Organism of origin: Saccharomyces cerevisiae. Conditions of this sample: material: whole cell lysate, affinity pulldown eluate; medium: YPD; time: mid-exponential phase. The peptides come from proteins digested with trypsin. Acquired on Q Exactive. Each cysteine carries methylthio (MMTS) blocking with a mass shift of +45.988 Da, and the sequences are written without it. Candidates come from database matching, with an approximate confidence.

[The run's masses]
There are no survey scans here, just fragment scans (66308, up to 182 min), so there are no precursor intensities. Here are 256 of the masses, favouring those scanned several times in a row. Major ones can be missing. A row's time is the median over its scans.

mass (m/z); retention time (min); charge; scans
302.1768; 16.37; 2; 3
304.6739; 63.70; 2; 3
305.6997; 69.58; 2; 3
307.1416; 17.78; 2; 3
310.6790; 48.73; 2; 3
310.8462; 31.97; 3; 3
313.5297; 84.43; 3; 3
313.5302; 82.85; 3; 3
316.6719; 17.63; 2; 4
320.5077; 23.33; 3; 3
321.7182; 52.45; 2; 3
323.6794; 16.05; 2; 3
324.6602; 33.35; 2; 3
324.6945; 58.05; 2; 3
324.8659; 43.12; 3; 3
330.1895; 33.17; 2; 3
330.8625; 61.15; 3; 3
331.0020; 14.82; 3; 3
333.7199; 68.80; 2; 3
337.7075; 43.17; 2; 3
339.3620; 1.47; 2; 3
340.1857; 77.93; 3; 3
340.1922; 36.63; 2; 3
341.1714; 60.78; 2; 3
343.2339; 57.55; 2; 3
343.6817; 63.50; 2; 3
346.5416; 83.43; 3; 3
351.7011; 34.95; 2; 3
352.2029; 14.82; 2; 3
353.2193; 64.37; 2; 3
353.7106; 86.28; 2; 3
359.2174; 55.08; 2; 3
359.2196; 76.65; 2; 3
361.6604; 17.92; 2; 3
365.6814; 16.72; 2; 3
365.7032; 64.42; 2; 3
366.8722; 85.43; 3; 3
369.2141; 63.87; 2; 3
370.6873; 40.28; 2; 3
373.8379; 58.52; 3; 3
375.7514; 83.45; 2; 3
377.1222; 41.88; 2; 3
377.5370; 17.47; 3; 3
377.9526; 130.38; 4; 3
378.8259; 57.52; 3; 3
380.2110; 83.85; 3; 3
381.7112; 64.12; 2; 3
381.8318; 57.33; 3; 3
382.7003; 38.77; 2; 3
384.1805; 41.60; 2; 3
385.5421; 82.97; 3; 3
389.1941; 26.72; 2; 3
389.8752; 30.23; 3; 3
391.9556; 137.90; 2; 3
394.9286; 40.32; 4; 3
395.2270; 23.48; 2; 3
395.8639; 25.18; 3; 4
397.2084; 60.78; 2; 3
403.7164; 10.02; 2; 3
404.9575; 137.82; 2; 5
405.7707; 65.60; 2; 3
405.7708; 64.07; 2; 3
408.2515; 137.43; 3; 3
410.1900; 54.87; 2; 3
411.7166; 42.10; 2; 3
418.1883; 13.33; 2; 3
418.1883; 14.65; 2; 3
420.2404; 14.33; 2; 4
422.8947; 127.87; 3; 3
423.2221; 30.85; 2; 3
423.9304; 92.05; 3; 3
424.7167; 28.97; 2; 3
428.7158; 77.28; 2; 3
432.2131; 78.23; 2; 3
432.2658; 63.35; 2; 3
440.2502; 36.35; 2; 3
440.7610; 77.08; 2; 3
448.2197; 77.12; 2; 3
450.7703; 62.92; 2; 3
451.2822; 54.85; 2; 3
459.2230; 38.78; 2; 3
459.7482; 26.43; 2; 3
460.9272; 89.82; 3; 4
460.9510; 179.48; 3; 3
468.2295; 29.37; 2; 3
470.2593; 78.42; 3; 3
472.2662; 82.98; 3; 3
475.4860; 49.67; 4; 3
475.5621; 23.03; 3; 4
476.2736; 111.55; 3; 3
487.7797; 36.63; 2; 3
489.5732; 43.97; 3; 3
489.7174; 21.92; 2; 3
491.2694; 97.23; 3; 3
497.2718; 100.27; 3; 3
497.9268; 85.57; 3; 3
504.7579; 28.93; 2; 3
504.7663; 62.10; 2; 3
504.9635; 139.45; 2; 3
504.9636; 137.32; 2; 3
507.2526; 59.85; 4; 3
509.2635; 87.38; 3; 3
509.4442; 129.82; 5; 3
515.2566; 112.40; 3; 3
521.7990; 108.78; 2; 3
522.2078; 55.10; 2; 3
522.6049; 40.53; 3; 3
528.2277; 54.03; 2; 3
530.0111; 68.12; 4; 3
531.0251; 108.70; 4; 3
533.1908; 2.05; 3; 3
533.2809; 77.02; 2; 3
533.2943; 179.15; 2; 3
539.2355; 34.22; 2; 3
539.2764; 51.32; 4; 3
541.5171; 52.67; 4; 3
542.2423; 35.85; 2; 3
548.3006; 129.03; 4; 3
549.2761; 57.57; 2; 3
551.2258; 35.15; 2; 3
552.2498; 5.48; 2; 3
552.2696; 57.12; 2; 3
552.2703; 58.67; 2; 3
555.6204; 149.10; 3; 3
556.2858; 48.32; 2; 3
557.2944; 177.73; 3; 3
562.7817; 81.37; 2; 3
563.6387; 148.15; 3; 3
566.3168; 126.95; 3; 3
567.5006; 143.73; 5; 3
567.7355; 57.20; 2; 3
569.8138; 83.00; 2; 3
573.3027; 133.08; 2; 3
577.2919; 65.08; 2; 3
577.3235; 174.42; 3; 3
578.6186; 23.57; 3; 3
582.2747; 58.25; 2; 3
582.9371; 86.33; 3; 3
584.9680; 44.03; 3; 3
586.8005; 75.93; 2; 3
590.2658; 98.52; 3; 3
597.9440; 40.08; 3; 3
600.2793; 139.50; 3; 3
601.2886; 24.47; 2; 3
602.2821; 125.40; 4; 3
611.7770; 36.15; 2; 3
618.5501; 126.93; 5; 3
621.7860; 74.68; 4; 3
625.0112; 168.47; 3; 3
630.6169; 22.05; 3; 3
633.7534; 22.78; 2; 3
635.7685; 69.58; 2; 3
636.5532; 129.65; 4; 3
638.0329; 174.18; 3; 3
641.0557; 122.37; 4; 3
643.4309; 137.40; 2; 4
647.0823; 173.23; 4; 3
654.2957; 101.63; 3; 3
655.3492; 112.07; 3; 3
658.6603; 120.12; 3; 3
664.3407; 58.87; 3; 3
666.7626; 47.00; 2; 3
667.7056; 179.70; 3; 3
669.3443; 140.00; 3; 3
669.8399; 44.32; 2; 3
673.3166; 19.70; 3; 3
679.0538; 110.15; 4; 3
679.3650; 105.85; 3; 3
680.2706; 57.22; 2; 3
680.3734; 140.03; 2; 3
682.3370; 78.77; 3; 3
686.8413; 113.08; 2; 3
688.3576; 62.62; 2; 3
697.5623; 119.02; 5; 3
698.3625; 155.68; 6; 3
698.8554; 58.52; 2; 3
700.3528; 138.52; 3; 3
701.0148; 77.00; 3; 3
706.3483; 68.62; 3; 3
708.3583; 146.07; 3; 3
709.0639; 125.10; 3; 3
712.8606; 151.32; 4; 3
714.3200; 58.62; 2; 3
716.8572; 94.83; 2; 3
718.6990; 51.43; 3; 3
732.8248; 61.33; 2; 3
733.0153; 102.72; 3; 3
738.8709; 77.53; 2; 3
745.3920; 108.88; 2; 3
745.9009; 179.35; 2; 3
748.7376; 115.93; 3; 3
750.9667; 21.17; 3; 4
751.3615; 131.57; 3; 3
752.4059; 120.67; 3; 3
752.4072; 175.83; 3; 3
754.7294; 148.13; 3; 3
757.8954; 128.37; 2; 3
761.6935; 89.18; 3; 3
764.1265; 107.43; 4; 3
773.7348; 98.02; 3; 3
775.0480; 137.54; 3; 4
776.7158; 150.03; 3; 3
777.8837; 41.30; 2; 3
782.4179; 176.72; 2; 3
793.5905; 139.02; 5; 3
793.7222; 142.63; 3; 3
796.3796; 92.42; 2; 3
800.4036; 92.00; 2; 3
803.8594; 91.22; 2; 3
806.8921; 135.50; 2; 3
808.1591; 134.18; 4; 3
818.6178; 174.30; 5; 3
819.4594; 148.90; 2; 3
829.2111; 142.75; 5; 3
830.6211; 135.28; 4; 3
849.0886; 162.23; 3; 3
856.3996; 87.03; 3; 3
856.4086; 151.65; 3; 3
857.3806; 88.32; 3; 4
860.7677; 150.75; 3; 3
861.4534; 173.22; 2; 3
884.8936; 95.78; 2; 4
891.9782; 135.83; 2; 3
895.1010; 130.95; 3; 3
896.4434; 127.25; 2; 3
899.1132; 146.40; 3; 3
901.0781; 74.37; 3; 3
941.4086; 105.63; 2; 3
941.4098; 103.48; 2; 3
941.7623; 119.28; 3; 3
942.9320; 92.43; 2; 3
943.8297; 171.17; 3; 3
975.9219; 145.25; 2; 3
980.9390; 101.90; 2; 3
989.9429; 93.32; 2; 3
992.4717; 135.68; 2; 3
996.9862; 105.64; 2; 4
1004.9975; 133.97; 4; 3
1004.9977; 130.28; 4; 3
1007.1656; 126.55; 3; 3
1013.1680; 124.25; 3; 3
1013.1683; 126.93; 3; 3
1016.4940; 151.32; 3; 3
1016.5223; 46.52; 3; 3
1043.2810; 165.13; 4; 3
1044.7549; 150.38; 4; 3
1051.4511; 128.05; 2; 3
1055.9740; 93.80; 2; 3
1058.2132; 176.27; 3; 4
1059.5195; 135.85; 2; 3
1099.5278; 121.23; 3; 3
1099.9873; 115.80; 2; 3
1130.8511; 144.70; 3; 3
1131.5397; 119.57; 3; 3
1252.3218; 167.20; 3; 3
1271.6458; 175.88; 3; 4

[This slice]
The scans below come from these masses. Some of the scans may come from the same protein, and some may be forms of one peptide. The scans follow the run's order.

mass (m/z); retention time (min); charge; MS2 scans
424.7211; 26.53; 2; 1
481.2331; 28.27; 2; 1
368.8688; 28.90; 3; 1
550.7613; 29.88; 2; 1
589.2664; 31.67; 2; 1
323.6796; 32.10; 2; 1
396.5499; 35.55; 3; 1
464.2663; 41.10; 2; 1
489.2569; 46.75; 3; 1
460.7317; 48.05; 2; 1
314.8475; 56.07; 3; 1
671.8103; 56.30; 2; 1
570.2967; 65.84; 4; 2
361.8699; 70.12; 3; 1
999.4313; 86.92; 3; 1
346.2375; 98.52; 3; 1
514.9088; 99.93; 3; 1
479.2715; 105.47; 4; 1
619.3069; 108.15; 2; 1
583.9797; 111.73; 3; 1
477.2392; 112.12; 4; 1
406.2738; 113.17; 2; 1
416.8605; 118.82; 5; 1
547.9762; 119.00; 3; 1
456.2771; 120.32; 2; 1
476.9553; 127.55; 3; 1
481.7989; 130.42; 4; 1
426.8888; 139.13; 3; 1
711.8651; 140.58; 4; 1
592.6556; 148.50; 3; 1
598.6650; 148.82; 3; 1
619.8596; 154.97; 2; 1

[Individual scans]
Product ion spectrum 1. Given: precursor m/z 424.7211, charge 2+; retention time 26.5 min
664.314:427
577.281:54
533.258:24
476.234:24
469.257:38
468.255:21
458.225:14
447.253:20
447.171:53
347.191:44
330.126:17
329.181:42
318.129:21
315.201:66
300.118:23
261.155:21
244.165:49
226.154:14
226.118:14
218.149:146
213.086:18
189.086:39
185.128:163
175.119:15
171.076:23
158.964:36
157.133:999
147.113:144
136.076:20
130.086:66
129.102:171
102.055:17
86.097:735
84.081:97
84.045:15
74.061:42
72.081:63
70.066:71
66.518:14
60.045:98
Peptide matches:
  AISTEEAK, 99%
Fragment matches: 147.11 (y1); 218.15 (y2); 347.19 (y3); 476.23 (y4); 577.28 (y5); 664.31 (y6); 185.13 (b2); 129.10 (y1-18); 130.09 (y1-17); 329.18 (y3-18); 458.23 (y4-18); 157.13 (a2); 244.17 (a3); 171.08 (int(ST-18)); 189.09 (int(ST)); 300.12 (int(STE-18)); 318.13 (int(STE)); 330.13 (int(EEA)); 447.17 (int(STEE)); 60.05 (S immonium); 74.06 (T immonium); 84.05 (E-18 immonium); 84.08 (K-17 immonium); 86.10 (L/I immonium); 102.06 (E immonium)

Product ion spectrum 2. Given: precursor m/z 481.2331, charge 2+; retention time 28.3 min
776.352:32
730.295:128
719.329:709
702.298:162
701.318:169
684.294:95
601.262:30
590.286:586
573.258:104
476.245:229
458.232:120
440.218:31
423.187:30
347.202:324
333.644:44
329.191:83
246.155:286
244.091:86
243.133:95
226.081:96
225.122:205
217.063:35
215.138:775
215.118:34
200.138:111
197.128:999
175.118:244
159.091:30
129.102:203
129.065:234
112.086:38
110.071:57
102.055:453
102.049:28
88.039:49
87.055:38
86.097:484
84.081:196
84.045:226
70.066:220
Peptide matches:
  EIENETAR, 99%
Fragment matches: 175.12 (y1); 246.16 (y2); 347.20 (y3); 476.25 (y4); 590.29 (y5); 719.33 (y6); 243.13 (b2); 329.19 (y3-18); 458.23 (y4-18); 573.26 (y5-17); 701.32 (y6-18); 702.30 (y6-17); 225.12 (b2-18); 102.06 (a1); 215.14 (a2); 226.08 (int(EN-18)); 244.09 (int(EN)); 84.05 (E-18 immonium); 86.10 (L/I immonium); 87.06 (N immonium); 112.09 (R-17 immonium)

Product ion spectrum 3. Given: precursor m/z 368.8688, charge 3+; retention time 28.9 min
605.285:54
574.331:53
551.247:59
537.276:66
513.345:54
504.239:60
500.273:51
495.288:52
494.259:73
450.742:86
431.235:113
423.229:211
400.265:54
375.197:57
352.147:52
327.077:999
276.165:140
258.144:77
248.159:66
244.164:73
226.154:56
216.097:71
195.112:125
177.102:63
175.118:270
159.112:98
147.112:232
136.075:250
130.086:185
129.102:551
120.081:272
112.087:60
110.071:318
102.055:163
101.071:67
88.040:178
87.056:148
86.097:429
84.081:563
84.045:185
Peptide matches:
  DKRPANFTR, 99%
Fragment matches: 175.12 (y1); 276.17 (y2); 423.23 (y3); 537.28 (y4); 431.24 (y7^2); 495.29 (y8^2); 88.04 (a1); 84.08 (K-17 immonium); 87.06 (N immonium); 112.09 (R-17 immonium); 120.08 (F immonium)

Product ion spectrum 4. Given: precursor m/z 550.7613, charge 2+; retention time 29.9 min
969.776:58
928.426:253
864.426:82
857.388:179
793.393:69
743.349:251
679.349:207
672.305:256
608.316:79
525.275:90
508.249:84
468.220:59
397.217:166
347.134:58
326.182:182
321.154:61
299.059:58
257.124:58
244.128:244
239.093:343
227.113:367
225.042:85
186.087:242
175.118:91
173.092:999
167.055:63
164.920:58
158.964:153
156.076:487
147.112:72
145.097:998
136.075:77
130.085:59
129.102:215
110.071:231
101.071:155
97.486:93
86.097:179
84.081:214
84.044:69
Peptide matches: unassigned

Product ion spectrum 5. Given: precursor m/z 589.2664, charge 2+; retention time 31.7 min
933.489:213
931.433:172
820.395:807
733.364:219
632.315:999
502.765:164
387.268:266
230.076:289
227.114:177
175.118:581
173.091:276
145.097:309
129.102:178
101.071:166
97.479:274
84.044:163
Peptide matches:
  NDQSTPQTMR, 99%
Fragment matches: 175.12 (y1); 632.32 (y5); 733.36 (y6); 820.40 (y7); 230.08 (b2); 931.43 (y8-17); 84.04 (Q-17 immonium); 101.07 (Q immonium)

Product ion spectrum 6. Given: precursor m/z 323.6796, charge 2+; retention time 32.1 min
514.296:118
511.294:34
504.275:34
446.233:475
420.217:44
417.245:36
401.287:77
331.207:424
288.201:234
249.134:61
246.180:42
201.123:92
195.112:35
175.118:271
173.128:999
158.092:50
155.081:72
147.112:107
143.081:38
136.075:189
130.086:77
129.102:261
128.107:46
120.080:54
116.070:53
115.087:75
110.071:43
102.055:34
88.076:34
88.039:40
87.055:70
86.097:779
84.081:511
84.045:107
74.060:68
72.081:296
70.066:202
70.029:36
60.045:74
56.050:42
Peptide matches: no reliable match

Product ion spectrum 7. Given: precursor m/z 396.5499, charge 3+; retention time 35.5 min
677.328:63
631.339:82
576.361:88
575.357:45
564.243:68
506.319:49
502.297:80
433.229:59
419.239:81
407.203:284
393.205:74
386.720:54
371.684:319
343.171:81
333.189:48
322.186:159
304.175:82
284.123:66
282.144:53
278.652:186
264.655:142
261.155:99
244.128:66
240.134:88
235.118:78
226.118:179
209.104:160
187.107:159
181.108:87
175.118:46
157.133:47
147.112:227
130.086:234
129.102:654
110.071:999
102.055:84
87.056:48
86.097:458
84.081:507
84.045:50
Peptide matches:
  HAIPHEGALNK as its M+1 isotope, 99%
Fragment matches: 147.11 (y1); 261.16 (y2); 502.30 (y5); 631.34 (y6); 433.23 (y8^2); 209.10 (b2); 322.19 (b3); 419.24 (b4); 278.65 (b5^2); 343.17 (b6^2); 371.68 (b7^2); 407.20 (b8^2); 129.10 (y1-18); 130.09 (y1-17); 244.13 (y2-17); 304.18 (b3-18); 181.11 (a2); 235.12 (int(PH)); 84.05 (E-18 immonium); 84.08 (K-17 immonium); 86.10 (L/I immonium); 87.06 (N immonium); 102.06 (E immonium); 110.07 (H immonium)

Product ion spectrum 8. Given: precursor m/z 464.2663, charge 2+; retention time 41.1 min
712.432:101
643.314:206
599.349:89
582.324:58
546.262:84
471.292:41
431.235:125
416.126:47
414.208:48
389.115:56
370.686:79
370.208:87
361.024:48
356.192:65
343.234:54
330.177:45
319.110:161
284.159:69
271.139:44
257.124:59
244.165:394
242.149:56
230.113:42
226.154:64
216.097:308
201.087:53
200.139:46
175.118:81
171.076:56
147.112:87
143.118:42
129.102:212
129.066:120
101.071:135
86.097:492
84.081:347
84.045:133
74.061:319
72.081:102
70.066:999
Peptide matches:
  TNIQQVPK, 99%
Fragment matches: 147.11 (y1); 244.17 (y2); 343.23 (y3); 471.29 (y4); 599.35 (y5); 712.43 (y6); 216.10 (b2); 129.10 (y1-18); 226.15 (y2-18); 582.32 (y5-17); 74.06 (a1); 242.15 (int(IQ)); 257.12 (int(QQ)); 356.19 (int(NIQ)); 370.21 (int(IQQ)); 70.07 (P immonium); 72.08 (V immonium); 84.05 (Q-17 immonium); 84.08 (K-17 immonium); 86.10 (L/I immonium); 101.07 (Q immonium)

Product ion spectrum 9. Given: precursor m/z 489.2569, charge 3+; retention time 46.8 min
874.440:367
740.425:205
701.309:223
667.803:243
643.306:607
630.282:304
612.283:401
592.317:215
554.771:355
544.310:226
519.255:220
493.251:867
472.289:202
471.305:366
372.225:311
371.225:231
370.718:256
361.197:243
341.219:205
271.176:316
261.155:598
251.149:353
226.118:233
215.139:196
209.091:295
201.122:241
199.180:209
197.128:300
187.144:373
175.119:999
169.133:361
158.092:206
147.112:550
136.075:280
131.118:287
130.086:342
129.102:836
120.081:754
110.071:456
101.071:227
Peptide matches:
  HLQNVPNQQYPK, 90%
Fragment matches: 147.11 (y1); 874.44 (y7); 251.15 (b2); 493.25 (b4); 592.32 (b5); 129.10 (y1-18); 130.09 (y1-17); 361.20 (b3-18); 101.07 (Q immonium); 110.07 (H immonium); 136.08 (Y immonium)

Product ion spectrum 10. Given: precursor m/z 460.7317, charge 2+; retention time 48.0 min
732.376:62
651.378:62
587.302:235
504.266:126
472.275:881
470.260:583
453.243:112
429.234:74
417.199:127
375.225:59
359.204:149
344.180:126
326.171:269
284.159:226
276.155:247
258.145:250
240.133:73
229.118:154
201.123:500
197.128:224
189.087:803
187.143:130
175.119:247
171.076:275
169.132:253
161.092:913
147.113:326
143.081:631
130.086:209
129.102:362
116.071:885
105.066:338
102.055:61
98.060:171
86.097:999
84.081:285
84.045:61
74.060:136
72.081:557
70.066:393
Peptide matches:
  TVEESLDK, 30%
  anything else, 70%
Fragment matches: 147.11 (y1); 375.23 (y3); 201.12 (b2); 129.10 (y1-18); 130.09 (y1-17); 74.06 (a1); 72.08 (V immonium); 84.05 (E-18 immonium); 84.08 (K-17 immonium); 86.10 (L/I immonium); 102.06 (E immonium)

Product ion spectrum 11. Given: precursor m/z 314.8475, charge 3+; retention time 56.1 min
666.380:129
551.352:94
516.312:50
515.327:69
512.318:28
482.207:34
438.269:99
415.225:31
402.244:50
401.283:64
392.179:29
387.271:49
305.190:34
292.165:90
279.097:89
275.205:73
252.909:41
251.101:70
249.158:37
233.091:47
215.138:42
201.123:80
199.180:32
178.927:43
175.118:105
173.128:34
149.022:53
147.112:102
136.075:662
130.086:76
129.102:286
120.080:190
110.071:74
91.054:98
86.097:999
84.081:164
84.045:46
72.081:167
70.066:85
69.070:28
Peptide matches:
  LYDIYKK, 99%
Fragment matches: 147.11 (y1); 275.21 (y2); 438.27 (y3); 551.35 (y4); 666.38 (y5); 415.23 (y6^2); 392.18 (b3); 129.10 (y1-18); 130.09 (y1-17); 249.16 (a2); 251.10 (int(YD-28)); 279.10 (int(YD)); 292.17 (int(YK)); 84.08 (K-17 immonium); 86.10 (L/I immonium); 136.08 (Y immonium)

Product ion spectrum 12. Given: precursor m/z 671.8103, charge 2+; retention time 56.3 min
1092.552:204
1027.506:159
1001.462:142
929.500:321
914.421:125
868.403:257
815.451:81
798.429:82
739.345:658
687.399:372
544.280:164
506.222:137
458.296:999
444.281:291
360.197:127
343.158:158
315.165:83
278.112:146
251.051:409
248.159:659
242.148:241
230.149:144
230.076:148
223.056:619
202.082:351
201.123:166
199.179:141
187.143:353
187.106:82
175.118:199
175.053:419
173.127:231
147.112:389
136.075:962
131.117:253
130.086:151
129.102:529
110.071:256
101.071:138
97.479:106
Peptide matches:
  TCYNQTQPITK, 99%
Fragment matches: 147.11 (y1); 248.16 (y2); 458.30 (y4); 687.40 (y6); 815.45 (y7); 929.50 (y8); 1092.55 (y9); 251.05 (b2); 129.10 (y1-18); 130.09 (y1-17); 230.15 (y2-18); 798.43 (y7-17); 223.06 (a2); 278.11 (int(YN)); 101.07 (Q immonium); 136.08 (Y immonium)

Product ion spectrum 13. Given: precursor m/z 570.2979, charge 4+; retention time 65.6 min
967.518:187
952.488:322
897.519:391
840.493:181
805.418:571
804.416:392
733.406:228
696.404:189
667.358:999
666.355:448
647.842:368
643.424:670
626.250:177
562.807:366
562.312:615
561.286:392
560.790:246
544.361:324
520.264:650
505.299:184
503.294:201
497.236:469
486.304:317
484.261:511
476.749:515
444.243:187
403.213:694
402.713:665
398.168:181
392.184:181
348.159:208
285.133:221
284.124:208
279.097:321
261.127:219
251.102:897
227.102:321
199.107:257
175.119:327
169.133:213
Peptide matches: no confident match

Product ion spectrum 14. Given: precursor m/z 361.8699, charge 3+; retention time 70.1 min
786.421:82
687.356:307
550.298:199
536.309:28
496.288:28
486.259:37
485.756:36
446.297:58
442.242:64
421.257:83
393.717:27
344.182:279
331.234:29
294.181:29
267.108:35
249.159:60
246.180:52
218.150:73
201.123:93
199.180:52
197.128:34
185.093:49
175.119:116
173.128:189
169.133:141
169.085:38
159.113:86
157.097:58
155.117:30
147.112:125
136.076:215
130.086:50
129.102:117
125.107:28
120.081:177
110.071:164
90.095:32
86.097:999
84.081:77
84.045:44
Peptide matches:
  LSPVHEFVR, 99%
Fragment matches: 175.12 (y1); 421.26 (y3); 550.30 (y4); 687.36 (y5); 344.18 (y5^2); 786.42 (y6); 393.72 (y6^2); 442.24 (y7^2); 485.76 (y8^2); 201.12 (b2); 173.13 (a2); 157.10 (int(SP-28)); 169.13 (int(PV-28)); 185.09 (int(SP)); 197.13 (int(PV)); 267.11 (int(HE)); 84.05 (E-18 immonium); 86.10 (L/I immonium); 110.07 (H immonium); 120.08 (F immonium); 486.26 (y8^2 iso1)

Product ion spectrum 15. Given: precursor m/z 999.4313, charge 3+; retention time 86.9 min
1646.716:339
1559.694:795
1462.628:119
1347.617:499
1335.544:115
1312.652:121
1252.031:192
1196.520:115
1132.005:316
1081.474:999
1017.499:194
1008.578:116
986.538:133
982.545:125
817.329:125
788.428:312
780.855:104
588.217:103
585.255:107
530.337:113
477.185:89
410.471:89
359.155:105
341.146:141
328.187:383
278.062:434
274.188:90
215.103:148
Peptide matches:
  VDLCQETPSTETSPDSNEGGDEEQKVR, 99%
Fragment matches: 274.19 (y2); 530.34 (y4); 788.43 (y6); 1017.50 (y9); 1347.62 (y12); 1462.63 (y13); 1559.69 (y14); 1646.72 (y15); 1081.47 (y20^2); 1132.01 (y21^2); 1196.52 (y22^2); 215.10 (b2); 328.19 (b3); 477.19 (b4); 1252.03 (y23-17^2); 588.22 (b5-17); 817.33 (b7-18); 278.06 (int(CQ)); 341.15 (int(QET-18)); 359.16 (int(QET))

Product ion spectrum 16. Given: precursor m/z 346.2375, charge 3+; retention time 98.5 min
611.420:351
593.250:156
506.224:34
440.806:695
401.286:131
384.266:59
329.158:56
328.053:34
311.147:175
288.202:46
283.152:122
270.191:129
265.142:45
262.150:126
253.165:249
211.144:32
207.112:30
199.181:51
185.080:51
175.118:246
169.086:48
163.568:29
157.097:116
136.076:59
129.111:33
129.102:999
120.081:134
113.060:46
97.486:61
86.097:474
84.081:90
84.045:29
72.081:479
Peptide matches:
  GVLRPILLR, 99%
Fragment matches: 175.12 (y1); 288.20 (y2); 401.29 (y3); 611.42 (y5); 384.27 (y6^2); 440.81 (y7^2); 157.10 (b2); 270.19 (y2-18); 253.17 (b5-18^2); 129.10 (a2); 211.14 (int(PI)); 72.08 (V immonium); 86.10 (L/I immonium); 129.11 (R immonium)

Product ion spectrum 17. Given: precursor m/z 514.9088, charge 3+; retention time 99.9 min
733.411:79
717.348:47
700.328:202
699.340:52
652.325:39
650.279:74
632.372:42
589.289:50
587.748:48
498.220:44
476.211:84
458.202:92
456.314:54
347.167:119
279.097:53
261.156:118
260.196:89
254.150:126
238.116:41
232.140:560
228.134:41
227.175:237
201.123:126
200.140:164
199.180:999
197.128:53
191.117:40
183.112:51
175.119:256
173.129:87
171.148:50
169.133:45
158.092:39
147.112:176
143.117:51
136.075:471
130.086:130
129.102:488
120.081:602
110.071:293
Peptide matches: unidentified

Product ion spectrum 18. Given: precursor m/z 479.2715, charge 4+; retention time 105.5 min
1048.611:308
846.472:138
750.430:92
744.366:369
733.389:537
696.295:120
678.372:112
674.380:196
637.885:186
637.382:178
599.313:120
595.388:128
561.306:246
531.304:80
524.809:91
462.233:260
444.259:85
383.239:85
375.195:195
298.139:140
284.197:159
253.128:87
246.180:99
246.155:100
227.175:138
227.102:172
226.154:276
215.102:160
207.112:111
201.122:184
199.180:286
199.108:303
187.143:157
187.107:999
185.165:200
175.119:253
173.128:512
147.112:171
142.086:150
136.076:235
Peptide matches:
  DVTVPEPKPNEILVHVK, 99%
Fragment matches: 147.11 (y1); 246.18 (y2); 383.24 (y3); 595.39 (y5); 1048.61 (y9); 524.81 (y9^2); 637.38 (y11^2); 750.43 (y13^2); 215.10 (b2); 298.14 (b3-18); 187.11 (a2); 637.89 (y11^2 iso1)

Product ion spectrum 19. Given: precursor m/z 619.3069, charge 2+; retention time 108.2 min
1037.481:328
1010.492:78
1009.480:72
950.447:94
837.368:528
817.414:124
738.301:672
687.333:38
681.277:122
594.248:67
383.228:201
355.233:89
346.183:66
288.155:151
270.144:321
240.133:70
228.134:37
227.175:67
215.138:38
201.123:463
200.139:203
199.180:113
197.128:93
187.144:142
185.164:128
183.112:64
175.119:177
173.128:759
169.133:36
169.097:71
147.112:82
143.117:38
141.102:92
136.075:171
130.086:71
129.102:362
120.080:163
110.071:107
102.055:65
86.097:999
Peptide matches:
  SISIVGSCVGNR, 99%
Fragment matches: 175.12 (y1); 346.18 (y3); 594.25 (y5); 681.28 (y6); 738.30 (y7); 837.37 (y8); 950.45 (y9); 1037.48 (y10); 201.12 (b2); 288.16 (b3); 183.11 (b2-18); 270.14 (b3-18); 383.23 (b4-18); 173.13 (a2); 86.10 (L/I immonium)

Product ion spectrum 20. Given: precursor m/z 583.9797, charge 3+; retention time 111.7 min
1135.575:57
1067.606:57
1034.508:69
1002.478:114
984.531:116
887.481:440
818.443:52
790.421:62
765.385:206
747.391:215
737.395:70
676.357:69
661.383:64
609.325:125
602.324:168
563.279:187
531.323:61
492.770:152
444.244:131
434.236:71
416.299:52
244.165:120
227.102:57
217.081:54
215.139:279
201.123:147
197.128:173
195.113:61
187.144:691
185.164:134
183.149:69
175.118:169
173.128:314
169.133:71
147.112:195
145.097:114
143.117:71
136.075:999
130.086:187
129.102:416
Peptide matches:
  KSWSIYPPEVQSSLK as its M+1 isotope, 90%
Fragment matches: 147.11 (y1); 661.38 (y6); 790.42 (y7); 887.48 (y8); 444.24 (y8^2); 984.53 (y9); 492.77 (y9^2); 602.32 (b5); 765.39 (b6); 129.10 (y1-18); 130.09 (y1-17); 747.39 (b6-18); 737.40 (a6); 173.13 (int(SI-28)); 195.11 (int(PP)); 201.12 (int(SI)); 227.10 (int(PE)); 136.08 (Y immonium)

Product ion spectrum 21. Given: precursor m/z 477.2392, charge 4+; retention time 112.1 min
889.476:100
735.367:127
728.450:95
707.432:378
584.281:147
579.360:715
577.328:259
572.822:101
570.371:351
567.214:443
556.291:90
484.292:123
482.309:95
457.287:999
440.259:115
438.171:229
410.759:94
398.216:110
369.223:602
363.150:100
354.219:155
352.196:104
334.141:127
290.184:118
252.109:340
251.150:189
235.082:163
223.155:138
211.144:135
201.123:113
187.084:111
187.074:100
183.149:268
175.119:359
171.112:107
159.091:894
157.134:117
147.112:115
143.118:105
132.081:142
Peptide matches:
  NHADEWGEFLHIPGKR, 99%
Fragment matches: 175.12 (y1); 457.29 (y4); 570.37 (y5); 707.43 (y6); 354.22 (y6^2); 410.76 (y7^2); 484.29 (y8^2); 577.33 (y10^2); 252.11 (b2); 438.17 (b4); 567.21 (b5); 440.26 (y4-17); 235.08 (b2-17); 183.15 (int(IP-28)); 211.14 (int(IP)); 223.16 (int(LH-28)); 251.15 (int(LH)); 334.14 (int(GEF)); 398.22 (int(FLH)); 159.09 (W immonium)
Probable second peptide in the scan: SKYNIELPLPPR, charge 3, m/z 476.27; its peaks: 369.22 (y3); 482.31 (y4); 579.36 (y5); 735.37 (b6)

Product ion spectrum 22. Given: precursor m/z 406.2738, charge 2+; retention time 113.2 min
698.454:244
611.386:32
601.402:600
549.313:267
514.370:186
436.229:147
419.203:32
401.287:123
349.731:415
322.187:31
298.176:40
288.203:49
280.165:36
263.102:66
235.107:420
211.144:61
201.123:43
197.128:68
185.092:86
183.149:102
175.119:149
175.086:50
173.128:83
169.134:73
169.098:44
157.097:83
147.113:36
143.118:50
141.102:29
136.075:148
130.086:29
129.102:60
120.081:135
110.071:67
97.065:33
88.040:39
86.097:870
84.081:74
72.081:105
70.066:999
Peptide matches:
  IPSILLR, 65%
  LPSLLLR, 35%
Fragment matches for the first candidate: 175.12 (y1); 288.20 (y2); 401.29 (y3); 514.37 (y4); 601.40 (y5); 698.45 (y6); 349.73 (y6^2); 211.14 (b2); 298.18 (b3); 280.17 (b3-18); 183.15 (a2); 157.10 (int(PS-28)); 173.13 (int(SI-28)); 185.09 (int(PS)); 201.12 (int(SI)); 70.07 (P immonium); 86.10 (L/I immonium)

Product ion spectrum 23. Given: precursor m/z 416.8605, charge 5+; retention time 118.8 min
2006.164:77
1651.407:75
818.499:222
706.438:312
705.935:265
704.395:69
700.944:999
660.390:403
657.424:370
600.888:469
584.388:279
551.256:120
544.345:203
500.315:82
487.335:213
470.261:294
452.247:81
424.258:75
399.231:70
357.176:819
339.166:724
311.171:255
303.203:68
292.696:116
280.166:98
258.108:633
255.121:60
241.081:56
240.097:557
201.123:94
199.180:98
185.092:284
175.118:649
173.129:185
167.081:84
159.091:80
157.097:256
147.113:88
Peptide matches:
  EQVIIPSILLRPHPALKR, 99%
Fragment matches: 175.12 (y1); 487.34 (y4); 584.39 (y5); 292.70 (y5^2); 818.50 (y7); 544.35 (y9^2); 600.89 (y10^2); 657.42 (y11^2); 700.94 (y12^2); 258.11 (b2); 357.18 (b3); 470.26 (b4); 240.10 (b2-18); 241.08 (b2-17); 339.17 (b3-18); 452.25 (b4-18); 157.10 (int(PS-28)); 167.08 (int(PS-18)); 173.13 (int(SI-28)); 185.09 (int(PS)); 201.12 (int(SI))

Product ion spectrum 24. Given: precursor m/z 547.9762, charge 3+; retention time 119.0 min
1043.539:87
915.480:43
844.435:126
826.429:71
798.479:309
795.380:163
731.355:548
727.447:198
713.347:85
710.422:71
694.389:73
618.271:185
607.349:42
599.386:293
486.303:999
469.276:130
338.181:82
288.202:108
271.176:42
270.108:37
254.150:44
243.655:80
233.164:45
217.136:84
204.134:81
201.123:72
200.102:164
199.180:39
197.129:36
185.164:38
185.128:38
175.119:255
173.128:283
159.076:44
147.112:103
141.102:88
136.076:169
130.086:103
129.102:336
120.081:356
Peptide matches:
  SGKTDELIAQIPTLR, 99%
Fragment matches: 175.12 (y1); 288.20 (y2); 486.30 (y4); 243.66 (y4^2); 599.39 (y5); 727.45 (y6); 798.48 (y7); 618.27 (b6); 731.36 (b7); 844.44 (b8); 915.48 (b9); 1043.54 (b10); 271.18 (y2-17); 469.28 (y4-17); 710.42 (y6-17); 713.35 (b7-18); 826.43 (b8-18); 185.13 (int(IA)); 200.10 (int(AQ))

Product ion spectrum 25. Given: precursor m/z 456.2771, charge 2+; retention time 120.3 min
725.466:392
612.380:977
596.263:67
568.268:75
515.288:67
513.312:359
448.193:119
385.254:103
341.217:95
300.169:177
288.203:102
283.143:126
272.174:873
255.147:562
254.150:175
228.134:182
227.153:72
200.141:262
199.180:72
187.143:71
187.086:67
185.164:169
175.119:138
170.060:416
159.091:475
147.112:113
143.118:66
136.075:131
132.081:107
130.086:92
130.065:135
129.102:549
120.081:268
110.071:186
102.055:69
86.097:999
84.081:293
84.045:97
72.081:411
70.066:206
Peptide matches:
  WLVQIPR, 99%
Fragment matches: 175.12 (y1); 272.17 (y2); 385.25 (y3); 513.31 (y4); 612.38 (y5); 725.47 (y6); 300.17 (b2); 255.15 (y2-17); 228.13 (int(VQ)); 341.22 (int(LVQ)); 70.07 (P immonium); 72.08 (V immonium); 84.05 (Q-17 immonium); 86.10 (L/I immonium); 159.09 (W immonium)

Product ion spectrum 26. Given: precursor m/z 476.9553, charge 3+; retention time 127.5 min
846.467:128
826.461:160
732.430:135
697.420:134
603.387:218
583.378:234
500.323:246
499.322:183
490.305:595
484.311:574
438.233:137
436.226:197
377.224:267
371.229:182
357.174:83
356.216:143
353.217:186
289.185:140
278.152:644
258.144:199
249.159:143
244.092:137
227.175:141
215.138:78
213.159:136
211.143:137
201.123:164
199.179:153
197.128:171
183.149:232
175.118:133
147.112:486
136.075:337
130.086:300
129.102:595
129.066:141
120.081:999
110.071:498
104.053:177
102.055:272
Peptide matches:
  KELIVNEILVMK, 99%
Fragment matches: 147.11 (y1); 278.15 (y2); 377.22 (y3); 490.31 (y4); 603.39 (y5); 732.43 (y6); 846.47 (y7); 258.14 (b2); 371.23 (b3); 484.31 (b4); 583.38 (b5); 697.42 (b6); 826.46 (b7); 129.10 (y1-18); 130.09 (y1-17); 353.22 (b3-18); 199.18 (int(LI-28)); 213.16 (int(IV)); 227.18 (int(LI)); 244.09 (int(NE)); 356.22 (int(ELI)); 357.17 (int(NEI)); 102.06 (E immonium); 104.05 (M immonium)

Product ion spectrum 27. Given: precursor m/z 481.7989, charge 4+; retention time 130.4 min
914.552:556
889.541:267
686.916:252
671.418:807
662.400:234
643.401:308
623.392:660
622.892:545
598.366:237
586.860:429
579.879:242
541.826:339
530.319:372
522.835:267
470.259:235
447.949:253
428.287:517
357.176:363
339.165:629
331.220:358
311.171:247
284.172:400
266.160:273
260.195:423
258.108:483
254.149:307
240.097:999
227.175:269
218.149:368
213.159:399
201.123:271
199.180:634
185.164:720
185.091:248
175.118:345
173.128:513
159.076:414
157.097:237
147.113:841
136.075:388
Compared with scan 23, the neutral mass is about 156.10 Da lighter. Shared peaks include scan 23's b2, b3 and b4. Shifted by that mass, divided by the ion's charge: that scan's y5 to 428.29 (y4 here), y7 to 662.40 (y6 here), y10^2 to 522.84 (y9^2 here), y12^2 to 622.89 (y11^2 here).
Peptide matches:
  EQVIIPSILLRPHPALK, 99%
Fragment matches: 147.11 (y1); 260.20 (y2); 428.29 (y4); 662.40 (y6); 522.84 (y9^2); 622.89 (y11^2); 671.42 (y12^2); 447.95 (y12^3); 258.11 (b2); 357.18 (b3); 470.26 (b4); 889.54 (b16^2); 914.55 (y8-17); 240.10 (b2-18); 339.17 (b3-18); 623.39 (b11-17^2); 157.10 (int(PS-28)); 173.13 (int(SI-28)); 185.09 (int(PS)); 185.16 (int(VI-28)); 199.18 (int(II-28)); 201.12 (int(SI)); 213.16 (int(VI)); 227.18 (int(II))

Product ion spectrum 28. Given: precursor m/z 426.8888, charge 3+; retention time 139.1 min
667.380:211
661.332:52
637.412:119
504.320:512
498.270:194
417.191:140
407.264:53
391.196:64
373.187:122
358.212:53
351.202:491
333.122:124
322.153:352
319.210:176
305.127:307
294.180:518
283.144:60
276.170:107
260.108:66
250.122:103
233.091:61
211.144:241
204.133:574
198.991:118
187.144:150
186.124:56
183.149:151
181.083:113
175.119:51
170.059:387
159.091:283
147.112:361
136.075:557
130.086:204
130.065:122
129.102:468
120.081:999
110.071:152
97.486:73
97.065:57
Peptide matches:
  DKFLNYFFGK, 99%
Fragment matches: 147.11 (y1); 204.13 (y2); 351.20 (y3); 498.27 (y4); 661.33 (y5); 391.20 (b3); 129.10 (y1-18); 130.09 (y1-17); 186.12 (y2-18); 373.19 (b3-18); 276.17 (int(KF)); 120.08 (F immonium); 136.08 (Y immonium)

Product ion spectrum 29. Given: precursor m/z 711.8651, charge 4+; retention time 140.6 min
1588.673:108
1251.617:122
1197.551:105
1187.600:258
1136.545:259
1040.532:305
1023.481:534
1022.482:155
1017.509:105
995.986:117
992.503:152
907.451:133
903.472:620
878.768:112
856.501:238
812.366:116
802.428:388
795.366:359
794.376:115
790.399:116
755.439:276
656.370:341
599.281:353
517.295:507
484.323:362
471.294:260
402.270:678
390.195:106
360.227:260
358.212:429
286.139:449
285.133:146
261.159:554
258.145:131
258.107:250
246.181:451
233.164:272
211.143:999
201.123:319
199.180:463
Peptide matches: unidentified

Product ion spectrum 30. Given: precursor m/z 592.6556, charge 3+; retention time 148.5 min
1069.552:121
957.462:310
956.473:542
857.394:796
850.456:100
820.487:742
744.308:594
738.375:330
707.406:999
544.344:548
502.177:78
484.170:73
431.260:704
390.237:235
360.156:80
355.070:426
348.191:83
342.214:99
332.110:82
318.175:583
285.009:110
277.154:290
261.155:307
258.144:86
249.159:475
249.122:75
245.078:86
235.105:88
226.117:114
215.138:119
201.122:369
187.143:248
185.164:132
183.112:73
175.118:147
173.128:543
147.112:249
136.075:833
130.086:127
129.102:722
Peptide matches:
  NKVGDDDLVIYLLGNK, 99%
Fragment matches: 147.11 (y1); 261.16 (y2); 318.18 (y3); 431.26 (y4); 544.34 (y5); 707.41 (y6); 820.49 (y7); 342.21 (b3); 744.31 (b7); 857.39 (b8); 956.47 (b9); 1069.55 (b10); 129.10 (y1-18); 130.09 (y1-17); 226.12 (b2-17); 249.12 (b5-17^2); 249.16 (int(IY-28)); 277.15 (int(IY)); 390.24 (int(IYL)); 136.08 (Y immonium)

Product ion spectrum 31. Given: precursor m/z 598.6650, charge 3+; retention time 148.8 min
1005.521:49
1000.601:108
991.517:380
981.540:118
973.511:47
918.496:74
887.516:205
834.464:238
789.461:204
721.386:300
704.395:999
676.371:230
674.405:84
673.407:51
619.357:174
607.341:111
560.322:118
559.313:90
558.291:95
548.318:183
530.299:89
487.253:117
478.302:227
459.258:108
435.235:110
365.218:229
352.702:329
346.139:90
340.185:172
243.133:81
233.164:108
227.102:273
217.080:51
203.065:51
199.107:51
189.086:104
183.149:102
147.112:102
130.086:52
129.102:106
Peptide matches:
  SPIHLAGLSDVPEIFAK, 99%
Fragment matches: 147.11 (y1); 365.22 (y3); 478.30 (y4); 607.34 (y5); 704.40 (y6); 352.70 (y6^2); 918.50 (y8); 1005.52 (y9); 435.24 (b4); 548.32 (b5); 619.36 (b6); 676.37 (b7); 789.46 (b8); 991.52 (b10); 129.10 (y1-18); 130.09 (y1-17); 973.51 (b10-18); 487.25 (b10-18^2); 199.11 (int(PE-28)); 203.07 (int(SD)); 227.10 (int(PE)); 243.13 (int(EI)); 340.19 (int(PEI)); 558.29 (int(PEIFA))

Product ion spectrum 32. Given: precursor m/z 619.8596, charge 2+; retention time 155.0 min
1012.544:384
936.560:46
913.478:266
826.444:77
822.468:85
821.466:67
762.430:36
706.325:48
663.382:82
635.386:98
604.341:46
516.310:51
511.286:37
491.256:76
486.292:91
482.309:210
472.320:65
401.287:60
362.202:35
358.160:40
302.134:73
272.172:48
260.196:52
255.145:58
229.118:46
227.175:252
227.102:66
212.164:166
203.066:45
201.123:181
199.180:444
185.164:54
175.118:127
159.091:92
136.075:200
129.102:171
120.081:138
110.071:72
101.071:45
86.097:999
Peptide matches:
  LIVSYFDIIR, 99%
Fragment matches: 175.12 (y1); 401.29 (y3); 516.31 (y4); 663.38 (y5); 826.44 (y6); 913.48 (y7); 1012.54 (y8); 227.18 (b2); 199.18 (a2); 201.12 (int(DI-28)); 229.12 (int(DI)); 86.10 (L/I immonium); 120.08 (F immonium); 136.08 (Y immonium)

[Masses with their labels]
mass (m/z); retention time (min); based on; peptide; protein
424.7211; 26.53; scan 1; AISTEEAK; YPT52
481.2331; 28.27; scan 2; EIENETAR; DNM1
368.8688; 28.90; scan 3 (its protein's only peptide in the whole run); DKRPANFTR; TSC11 (rests on one peptide)
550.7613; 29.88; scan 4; unassigned; -
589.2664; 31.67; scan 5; NDQSTPQTMR; CLA4
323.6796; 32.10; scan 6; unassigned; -
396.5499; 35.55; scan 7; HAIPHEGALNK as its M+1 isotope; FLC1
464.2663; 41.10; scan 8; TNIQQVPK; TPO4
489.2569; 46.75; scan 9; HLQNVPNQQYPK; CLA4
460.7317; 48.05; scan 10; TVEESLDK (only a guess); DNM1, if the peptide is right
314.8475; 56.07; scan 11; LYDIYKK; AMD1
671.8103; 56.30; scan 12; TCYNQTQPITK; CLA4
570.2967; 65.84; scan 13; unassigned; -
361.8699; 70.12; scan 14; LSPVHEFVR; TRM44
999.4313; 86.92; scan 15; VDLCQETPSTETSPDSNEGGDEEQKVR; YPT52
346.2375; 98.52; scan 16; GVLRPILLR; UME6
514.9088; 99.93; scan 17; unassigned; -
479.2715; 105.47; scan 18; DVTVPEPKPNEILVHVK; ADH5
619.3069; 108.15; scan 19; SISIVGSCVGNR; ADH5
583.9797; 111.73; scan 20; KSWSIYPPEVQSSLK as its M+1 isotope; TRM44
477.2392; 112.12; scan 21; NHADEWGEFLHIPGKR; DNM1
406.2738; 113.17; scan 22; IPSILLR (I or L uncertain); TRM44 (or a close relative)
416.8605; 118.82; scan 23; EQVIIPSILLRPHPALKR; TRM44
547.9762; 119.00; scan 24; SGKTDELIAQIPTLR; AMD1
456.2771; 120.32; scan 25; WLVQIPR; AMD1
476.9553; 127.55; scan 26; KELIVNEILVMK; CLA4
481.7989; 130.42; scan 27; EQVIIPSILLRPHPALK; TRM44
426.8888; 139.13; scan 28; DKFLNYFFGK; DNM1
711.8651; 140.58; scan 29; unassigned; -
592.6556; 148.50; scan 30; NKVGDDDLVIYLLGNK; YPT52
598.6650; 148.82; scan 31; SPIHLAGLSDVPEIFAK; ADH5
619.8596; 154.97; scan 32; LIVSYFDIIR; DNM1

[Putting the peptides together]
- Scans 1, 15 and 30: 3 peptides of GTP-binding protein YPT52 (YPT52, P36018). These scans cover residues 111-161 of its 234 residues.
- Scans 2, 21, 28 and 32: 4 peptides of Dynamin-related protein DNM1 (DNM1, P54861). These scans cover residues 114-129, 139-146, 604-613 and 676-685 of its 757 residues. Scan 10 may belong here too.
- Scans 5, 9, 12 and 26: 4 peptides of Serine/threonine-protein kinase CLA4 (CLA4, P48562). These scans cover residues 33-43, 334-345, 488-497 and 604-615 of its 842 residues.
- Scans 11, 24 and 25: 3 peptides of AMP deaminase (AMD1, P15274). These scans cover residues 283-297 and 514-527 of its 810 residues.
- Scans 14, 20, 22, 23 and 27: 5 peptides of tRNA (uracil-O(2)-)-methyltransferase (TRM44, Q02648). These scans cover residues 133-141 and 350-382 of its 567 residues. 1 of the peptides could also come from a close relative.
- Scans 18, 19 and 31: 3 peptides of Alcohol dehydrogenase 5 (ADH5, P38113). These scans cover residues 26-42, 291-302 and 319-335 of its 351 residues.